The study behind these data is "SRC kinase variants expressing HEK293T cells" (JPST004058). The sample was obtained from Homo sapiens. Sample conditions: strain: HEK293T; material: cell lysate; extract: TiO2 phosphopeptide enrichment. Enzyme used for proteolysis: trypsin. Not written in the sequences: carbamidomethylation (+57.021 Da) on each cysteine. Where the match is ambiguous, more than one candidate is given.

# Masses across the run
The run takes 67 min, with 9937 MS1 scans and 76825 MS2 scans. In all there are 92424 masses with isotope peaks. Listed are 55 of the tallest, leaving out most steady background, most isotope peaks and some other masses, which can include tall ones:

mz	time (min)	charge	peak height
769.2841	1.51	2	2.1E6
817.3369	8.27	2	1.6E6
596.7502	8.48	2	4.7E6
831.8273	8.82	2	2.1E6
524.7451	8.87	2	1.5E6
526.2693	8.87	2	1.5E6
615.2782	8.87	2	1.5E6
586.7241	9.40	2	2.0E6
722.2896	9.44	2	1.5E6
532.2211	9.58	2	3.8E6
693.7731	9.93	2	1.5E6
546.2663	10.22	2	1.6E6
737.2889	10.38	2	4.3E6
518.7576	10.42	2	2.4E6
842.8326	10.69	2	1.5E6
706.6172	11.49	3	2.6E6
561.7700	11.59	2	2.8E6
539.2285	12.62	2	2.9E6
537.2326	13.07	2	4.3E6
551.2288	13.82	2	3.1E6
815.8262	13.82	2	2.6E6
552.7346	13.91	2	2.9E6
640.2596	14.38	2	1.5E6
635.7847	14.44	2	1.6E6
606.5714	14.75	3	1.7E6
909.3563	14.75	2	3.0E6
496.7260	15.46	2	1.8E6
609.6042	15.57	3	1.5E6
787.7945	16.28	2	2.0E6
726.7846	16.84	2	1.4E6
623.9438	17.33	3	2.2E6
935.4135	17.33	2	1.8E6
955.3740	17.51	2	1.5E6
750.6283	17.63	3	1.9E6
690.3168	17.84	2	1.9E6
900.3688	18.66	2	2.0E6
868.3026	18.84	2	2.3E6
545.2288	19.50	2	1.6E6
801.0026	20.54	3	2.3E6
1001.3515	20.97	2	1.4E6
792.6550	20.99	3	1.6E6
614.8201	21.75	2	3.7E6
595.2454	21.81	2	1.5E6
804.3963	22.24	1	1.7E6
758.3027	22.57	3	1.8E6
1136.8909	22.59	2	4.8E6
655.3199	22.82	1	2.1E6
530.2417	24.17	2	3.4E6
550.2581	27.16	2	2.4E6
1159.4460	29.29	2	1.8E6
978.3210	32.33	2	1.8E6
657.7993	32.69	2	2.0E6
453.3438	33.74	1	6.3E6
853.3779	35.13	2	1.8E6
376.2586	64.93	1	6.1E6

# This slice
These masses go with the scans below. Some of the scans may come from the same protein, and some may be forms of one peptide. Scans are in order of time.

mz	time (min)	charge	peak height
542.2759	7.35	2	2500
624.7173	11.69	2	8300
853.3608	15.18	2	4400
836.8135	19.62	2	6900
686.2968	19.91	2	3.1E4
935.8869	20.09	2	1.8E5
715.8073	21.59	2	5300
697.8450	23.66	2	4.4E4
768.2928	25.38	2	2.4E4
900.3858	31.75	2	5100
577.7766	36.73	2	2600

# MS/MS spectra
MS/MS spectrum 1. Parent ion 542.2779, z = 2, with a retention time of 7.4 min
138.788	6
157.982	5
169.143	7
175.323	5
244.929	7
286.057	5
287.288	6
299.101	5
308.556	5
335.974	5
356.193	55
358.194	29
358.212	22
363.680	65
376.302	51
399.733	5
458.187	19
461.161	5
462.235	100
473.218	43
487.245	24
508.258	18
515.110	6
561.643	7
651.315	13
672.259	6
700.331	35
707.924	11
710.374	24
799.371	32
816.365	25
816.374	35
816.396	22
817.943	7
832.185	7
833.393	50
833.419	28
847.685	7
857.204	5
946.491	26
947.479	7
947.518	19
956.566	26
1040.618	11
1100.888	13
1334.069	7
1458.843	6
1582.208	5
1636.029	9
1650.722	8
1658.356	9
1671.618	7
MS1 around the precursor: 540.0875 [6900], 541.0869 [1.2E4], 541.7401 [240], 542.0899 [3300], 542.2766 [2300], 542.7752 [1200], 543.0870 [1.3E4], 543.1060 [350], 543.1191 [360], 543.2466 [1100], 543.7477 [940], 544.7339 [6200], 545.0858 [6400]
Candidate sequences:
1. HLQEAEQTK - weak
Labelled peaks: y7 at 833.393, y7-17 at 816.374, y8 at 946.491, y4-18 at 487.245, y3-18 at 358.212, b4 at 508.258

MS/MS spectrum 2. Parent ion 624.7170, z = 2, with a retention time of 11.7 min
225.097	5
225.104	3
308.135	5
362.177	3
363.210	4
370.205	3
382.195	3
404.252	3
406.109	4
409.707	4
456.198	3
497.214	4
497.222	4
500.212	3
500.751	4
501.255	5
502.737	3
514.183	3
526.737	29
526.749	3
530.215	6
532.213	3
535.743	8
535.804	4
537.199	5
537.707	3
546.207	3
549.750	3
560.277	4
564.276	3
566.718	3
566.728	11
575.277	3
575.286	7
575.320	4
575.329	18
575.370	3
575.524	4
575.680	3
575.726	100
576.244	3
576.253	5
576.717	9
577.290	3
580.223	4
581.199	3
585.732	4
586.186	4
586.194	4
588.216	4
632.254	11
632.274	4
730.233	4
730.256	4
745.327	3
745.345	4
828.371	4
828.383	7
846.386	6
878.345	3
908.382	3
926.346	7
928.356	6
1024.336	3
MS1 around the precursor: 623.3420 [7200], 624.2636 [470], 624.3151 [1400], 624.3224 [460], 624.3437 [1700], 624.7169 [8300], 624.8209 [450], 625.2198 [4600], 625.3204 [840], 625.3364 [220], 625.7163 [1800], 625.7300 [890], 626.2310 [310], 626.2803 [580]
Candidate sequences:
1. SHT[Phospho]LS[Phospho]GGCGGR - very strong
Labelled peaks: p-98^2+ at 575.726, y7-98 at 632.254, y9-98 at 926.346, b3-98 at 308.135, b2 at 225.097, y7 at 730.233, b5-98 at 588.216, b3 at 406.109, y8-98 at 745.345, y10^2+ at 581.199, y9 at 1024.336, y6-17 at 546.207, y10-98^2+ at 532.213

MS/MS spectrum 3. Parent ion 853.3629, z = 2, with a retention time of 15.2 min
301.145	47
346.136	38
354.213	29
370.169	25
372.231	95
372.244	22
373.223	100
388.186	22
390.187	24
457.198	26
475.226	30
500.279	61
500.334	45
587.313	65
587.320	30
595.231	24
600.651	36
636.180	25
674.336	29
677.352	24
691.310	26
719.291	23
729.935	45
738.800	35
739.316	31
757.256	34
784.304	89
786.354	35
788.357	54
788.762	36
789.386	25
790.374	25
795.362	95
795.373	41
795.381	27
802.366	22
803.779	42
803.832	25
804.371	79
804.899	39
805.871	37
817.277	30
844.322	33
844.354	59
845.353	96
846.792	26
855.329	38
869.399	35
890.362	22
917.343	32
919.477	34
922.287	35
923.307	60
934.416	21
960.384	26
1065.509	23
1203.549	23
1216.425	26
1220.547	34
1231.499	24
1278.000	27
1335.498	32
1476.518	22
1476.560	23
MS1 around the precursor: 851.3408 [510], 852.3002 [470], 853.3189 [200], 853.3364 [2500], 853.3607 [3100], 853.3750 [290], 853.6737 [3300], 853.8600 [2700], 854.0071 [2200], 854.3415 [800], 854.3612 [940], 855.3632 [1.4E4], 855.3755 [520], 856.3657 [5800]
Candidate sequences:
1. TQASSS[Phospho]FQDSSQPAGK - strong
Labelled peaks: y4 at 372.231, p-98^2+ at 804.371, y6 at 587.313, y5 at 500.279, p-18^2+ at 844.354, b3 at 301.145, y14^2+ at 738.800, y12-98 at 1220.547, b8 at 917.343, y4-18 at 354.213, y7 at 674.336, b5-18 at 457.198, b7-98 at 691.310, y8 at 789.386, b4-18 at 370.169, y11 at 1231.499, b4 at 388.186

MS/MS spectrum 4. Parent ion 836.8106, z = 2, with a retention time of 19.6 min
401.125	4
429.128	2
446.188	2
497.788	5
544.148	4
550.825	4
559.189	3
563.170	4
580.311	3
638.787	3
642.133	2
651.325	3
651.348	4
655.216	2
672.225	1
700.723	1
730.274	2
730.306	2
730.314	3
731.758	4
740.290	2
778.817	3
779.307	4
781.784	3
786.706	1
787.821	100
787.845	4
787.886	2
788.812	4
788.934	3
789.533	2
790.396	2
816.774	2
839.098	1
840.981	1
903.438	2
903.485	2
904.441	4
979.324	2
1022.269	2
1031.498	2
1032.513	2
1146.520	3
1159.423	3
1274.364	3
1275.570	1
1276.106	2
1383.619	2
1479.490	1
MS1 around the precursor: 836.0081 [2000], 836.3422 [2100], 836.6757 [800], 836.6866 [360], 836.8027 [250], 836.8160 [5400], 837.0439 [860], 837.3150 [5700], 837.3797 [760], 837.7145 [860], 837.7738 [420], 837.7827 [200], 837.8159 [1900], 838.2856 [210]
Candidate sequences:
1. DS[Phospho]DEDQHDAYLER - very strong
Labelled peaks: p-98^2+ at 787.821, y5 at 651.348, y12^2+ at 779.307, b5-98 at 544.148, y4 at 580.311, y9 at 1146.520, y7 at 903.438, b8 at 1022.269, y12-98^2+ at 730.306, b5 at 642.133, y8 at 1031.498, b4-98 at 429.128, b6-98 at 672.225, y10 at 1275.570

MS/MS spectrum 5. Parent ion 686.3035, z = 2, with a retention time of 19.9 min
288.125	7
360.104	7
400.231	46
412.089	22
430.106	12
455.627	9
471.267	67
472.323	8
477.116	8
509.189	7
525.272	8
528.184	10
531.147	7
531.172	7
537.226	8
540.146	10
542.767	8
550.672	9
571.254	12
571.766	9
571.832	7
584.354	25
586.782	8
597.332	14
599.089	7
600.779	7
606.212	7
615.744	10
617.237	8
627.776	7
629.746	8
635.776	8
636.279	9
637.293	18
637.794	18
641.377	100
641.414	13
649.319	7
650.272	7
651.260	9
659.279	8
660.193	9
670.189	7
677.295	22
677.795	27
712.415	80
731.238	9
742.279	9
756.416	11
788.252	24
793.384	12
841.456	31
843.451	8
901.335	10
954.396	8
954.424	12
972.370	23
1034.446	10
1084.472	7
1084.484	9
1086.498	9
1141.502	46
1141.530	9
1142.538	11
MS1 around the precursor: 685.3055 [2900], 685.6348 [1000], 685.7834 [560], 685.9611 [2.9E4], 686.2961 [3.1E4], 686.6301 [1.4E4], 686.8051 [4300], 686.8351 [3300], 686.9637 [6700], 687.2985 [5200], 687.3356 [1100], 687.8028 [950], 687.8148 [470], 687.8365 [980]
Candidate sequences:
1. TEGY[Phospho]EAGLAPQR - very strong
Labelled peaks: y6 at 641.377, y7 at 712.415, y4 at 471.267, y10 at 1141.502, y3 at 400.231, y8 at 841.456, p-17^2+ at 677.795, y5 at 584.354, b7 at 788.252, b9 at 972.370, p-18^2+ at 677.295, y10^2+ at 571.254, b8 at 901.335, b5 at 660.193, b6 at 731.238, y9 at 1084.484, y11^2+ isotope at 636.279, y11^2+ at 635.776, b4 at 531.147

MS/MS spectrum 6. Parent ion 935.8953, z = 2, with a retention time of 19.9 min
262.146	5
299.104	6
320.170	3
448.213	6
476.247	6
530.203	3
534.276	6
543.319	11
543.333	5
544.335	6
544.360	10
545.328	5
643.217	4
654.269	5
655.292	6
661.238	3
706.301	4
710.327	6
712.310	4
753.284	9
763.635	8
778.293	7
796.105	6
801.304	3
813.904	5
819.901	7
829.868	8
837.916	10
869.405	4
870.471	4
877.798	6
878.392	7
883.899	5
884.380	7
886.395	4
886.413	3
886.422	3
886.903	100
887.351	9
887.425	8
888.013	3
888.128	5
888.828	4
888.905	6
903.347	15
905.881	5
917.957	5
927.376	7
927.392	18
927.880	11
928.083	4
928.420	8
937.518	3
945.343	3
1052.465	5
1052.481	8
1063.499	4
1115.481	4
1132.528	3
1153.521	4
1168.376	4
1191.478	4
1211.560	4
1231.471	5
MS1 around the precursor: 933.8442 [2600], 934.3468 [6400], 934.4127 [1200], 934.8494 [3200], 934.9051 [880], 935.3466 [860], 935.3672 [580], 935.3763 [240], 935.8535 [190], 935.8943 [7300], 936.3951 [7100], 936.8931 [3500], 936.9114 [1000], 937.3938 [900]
Candidate sequences:
1. RYS[Phospho]SSGTPSSAS[Phospho]PALSR - very weak
2. RYSS[Phospho]SGTPSSAS[Phospho]PALSR - very weak
3. RY[Phospho]SSSGTPSSAS[Phospho]PALSR - very weak
4. RYSSS[Phospho]GTPSSAS[Phospho]PALSR - very weak
Localization is not certain.
Labelled peaks, taking the likeliest candidate: p-98^2+ at 886.903, p-17^2+ isotope at 927.880, y5 at 543.319, y10 at 1052.481, p-17^2+ at 927.376, y6 at 710.327, y2 at 262.146, y11 at 1153.521, b11-98 at 1063.499, b5-18 at 643.217, b2 at 320.170, b7-18 at 801.304, b5 at 661.238

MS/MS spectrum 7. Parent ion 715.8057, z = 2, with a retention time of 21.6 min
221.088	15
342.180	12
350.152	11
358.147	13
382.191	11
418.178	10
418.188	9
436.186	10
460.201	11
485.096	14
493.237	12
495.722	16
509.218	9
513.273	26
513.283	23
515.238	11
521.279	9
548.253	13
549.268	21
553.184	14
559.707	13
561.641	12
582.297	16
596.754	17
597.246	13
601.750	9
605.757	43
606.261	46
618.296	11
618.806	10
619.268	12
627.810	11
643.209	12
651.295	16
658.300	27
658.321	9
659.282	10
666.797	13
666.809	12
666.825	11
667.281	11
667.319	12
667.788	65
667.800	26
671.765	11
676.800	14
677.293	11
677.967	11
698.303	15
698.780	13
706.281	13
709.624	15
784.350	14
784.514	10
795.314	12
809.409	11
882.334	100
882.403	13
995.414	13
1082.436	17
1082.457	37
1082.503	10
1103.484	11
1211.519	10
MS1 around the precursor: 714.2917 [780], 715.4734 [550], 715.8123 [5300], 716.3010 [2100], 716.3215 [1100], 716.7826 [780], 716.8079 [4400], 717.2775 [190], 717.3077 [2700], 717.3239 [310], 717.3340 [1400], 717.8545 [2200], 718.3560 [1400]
Candidate sequences:
1. GYQSLSDS[Phospho]PPGSR - very strong
Labelled peaks: y8 at 882.334, y11^2+ isotope at 606.261, y11^2+ at 605.757, y10 at 1082.457, y5 at 513.283, b5 at 549.268, y11-18^2+ at 596.754, y6-98 at 582.297, b2 at 221.088, y8-98 at 784.350, y11-17^2+ at 597.246, y9 at 995.414, p-98^2+ at 666.809, y7 at 795.314, b6-17 at 619.268, b6-18 at 618.296, b4 at 436.186, b4-18 at 418.178

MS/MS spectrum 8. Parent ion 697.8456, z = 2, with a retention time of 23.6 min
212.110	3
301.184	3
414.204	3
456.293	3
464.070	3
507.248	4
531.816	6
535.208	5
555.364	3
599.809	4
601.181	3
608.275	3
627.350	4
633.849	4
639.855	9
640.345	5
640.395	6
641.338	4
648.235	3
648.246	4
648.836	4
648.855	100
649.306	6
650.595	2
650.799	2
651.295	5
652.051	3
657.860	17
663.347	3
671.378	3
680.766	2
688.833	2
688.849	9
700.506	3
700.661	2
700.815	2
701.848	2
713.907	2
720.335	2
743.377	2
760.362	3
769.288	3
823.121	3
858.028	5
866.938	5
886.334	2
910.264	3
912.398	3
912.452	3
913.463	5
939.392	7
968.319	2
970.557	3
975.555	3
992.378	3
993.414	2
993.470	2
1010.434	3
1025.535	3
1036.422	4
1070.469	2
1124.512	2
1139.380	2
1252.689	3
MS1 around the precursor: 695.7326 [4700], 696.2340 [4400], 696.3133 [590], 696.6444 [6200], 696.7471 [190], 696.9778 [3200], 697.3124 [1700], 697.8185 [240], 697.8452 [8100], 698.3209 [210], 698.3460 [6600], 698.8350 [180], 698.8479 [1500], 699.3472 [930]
Candidate sequences:
1. RTSS[Phospho]EQAVALPR - weak
2. RTS[Phospho]SEQAVALPR - very weak
3. RT[Phospho]SSEQAVALPR - very weak
Localization is not certain.
Labelled peaks, taking the likeliest candidate: p-98^2+ at 648.855, b8 at 939.392, y4 at 456.293, b6 at 769.288, b10-98 at 1025.535, b9 at 1010.434, b9-98 at 912.452, y5 at 555.364, b9-17 at 993.414, p-18^2+ at 688.833

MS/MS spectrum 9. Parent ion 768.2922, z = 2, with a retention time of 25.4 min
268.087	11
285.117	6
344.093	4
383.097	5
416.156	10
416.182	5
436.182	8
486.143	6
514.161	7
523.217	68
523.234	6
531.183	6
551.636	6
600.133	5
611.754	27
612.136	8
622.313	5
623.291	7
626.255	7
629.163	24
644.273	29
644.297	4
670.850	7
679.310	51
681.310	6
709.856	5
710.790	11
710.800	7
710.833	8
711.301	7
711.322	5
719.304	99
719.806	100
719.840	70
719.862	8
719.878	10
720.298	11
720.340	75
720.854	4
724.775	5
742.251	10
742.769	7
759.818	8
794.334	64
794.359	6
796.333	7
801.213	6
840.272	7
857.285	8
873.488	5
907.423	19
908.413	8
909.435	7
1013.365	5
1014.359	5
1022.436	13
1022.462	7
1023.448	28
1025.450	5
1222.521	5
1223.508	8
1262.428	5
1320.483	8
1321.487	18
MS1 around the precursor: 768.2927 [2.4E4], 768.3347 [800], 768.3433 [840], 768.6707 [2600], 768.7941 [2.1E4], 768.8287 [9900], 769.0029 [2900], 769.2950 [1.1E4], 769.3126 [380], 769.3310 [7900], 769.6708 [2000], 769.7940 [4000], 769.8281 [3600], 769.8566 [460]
Candidate sequences:
1. SQS[Phospho]MDIDGVSCEK - very strong
Labelled peaks: p-98^2+ isotope at 719.806, p-98^2+ at 719.304, y4 at 523.217, y7 at 794.334, y6 at 679.310, b6-98 at 644.273, y11-98^2+ at 611.754, b5 at 629.163, y8 at 907.423, y9 at 1022.436, b4-98 at 416.156, b6 at 742.251, y11 at 1320.483, b5-17 at 612.136, y3 at 436.182, b7 at 857.285, b3-98 at 285.117, b5-98 at 531.183, y12^2+ at 724.775, b3 at 383.097, b9 at 1013.365, y11-98 at 1222.521

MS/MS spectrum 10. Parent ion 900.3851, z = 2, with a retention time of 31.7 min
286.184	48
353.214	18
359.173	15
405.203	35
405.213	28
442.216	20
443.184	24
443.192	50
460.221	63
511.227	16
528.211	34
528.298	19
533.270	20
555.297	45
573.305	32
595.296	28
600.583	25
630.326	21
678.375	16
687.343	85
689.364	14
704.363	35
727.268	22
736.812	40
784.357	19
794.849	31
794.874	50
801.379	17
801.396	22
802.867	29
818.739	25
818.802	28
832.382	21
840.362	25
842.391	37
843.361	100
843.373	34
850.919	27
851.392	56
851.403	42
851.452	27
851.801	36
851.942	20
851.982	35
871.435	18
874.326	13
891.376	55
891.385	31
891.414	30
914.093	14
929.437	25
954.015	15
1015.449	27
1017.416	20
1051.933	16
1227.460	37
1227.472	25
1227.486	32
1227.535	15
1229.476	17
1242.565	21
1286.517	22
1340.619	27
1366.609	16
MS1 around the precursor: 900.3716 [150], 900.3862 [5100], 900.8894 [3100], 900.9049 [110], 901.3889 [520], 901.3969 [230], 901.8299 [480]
Candidate sequences:
1. NPFTLGDSS[Phospho]NPGQTER - moderate
2. NPFTLGDS[Phospho]SNPGQTER - very weak
Localization is not certain.
Labelled peaks, taking the likeliest candidate: y15^2+ at 843.361, y6 at 687.343, b4 at 460.221, p-98^2+ at 851.392, p-18^2+ at 891.376, b4-17 at 443.192, b5-18 at 555.297, y11 at 1227.460, y9^2+ at 528.211, b5 at 573.305, y14^2+ at 794.849, y3 at 405.213, b10-98 at 1015.449, b6 at 630.326, b8 at 832.382, y12-98 at 1242.565, y4 at 533.270, b4-18 at 442.216, y7-17 at 784.357, y7 at 801.379, b3 at 359.173

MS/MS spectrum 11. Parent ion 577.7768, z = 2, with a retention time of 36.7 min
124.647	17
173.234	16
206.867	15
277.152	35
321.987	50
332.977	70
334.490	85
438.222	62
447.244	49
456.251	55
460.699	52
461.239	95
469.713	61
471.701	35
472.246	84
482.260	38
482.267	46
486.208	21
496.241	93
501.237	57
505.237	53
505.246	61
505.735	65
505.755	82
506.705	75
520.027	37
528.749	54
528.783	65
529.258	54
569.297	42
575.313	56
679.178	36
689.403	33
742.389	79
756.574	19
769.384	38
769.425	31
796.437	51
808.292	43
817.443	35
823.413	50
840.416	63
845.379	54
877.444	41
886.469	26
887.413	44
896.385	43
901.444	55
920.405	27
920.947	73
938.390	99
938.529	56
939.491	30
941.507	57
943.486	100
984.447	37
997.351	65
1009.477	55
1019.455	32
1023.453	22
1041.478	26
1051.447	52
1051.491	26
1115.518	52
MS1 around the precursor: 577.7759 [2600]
Candidate sequences:
1. LGS[Phospho]EIRDSVV - very strong
Labelled peaks: y9-98 at 943.486, b8 at 938.390, y9-98^2+ at 472.246, p-98^2+ at 528.783, b8-98 at 840.416, y5 at 575.313, b8-18^2+ at 460.699, b5-98 at 482.260, y8 at 984.447, y7 at 817.443, b9-18 at 1019.455, b9-98 at 939.491, b8-18 at 920.405, y8-98 at 886.469, y9 at 1041.478, y9-18 at 1023.453

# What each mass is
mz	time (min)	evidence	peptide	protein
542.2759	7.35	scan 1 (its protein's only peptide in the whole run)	HLQEAEQTK (uncertain)	IPO9, if the peptide is right (rests on one peptide)
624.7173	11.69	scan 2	SHT[Phospho]LS[Phospho]GGCGGR	IRS2
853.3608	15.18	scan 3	TQASSS[Phospho]FQDSSQPAGK	NOP2
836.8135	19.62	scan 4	DS[Phospho]DEDQHDAYLER	SSRP1
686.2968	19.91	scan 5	TEGY[Phospho]EAGLAPQR	ZPR1
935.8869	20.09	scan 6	RYS[Phospho]SSGTPSSAS[Phospho]PALSR (only a guess)	NFATC4, if the peptide is right
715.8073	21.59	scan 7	GYQSLSDS[Phospho]PPGSR	SEMA4B
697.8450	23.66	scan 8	RTSS[Phospho]EQAVALPR (site uncertain)	NFATC4
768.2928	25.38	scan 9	SQS[Phospho]MDIDGVSCEK	UBE4B
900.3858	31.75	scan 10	NPFTLGDSS[Phospho]NPGQTER (site uncertain)	ZPR1
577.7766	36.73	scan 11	LGS[Phospho]EIRDSVV	SEMA4B

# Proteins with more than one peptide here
- Scans 5 and 10: 2 peptides of Zinc finger protein ZPR1 (ZPR1, O75312). These scans cover residues 368-383 and 448-459 of its 459 residues.
- Scans 7 and 11: 2 peptides of Semaphorin-4B (SEMA4B, Q9NPR2). These scans cover residues 786-798 and 828-837 of its 837 residues.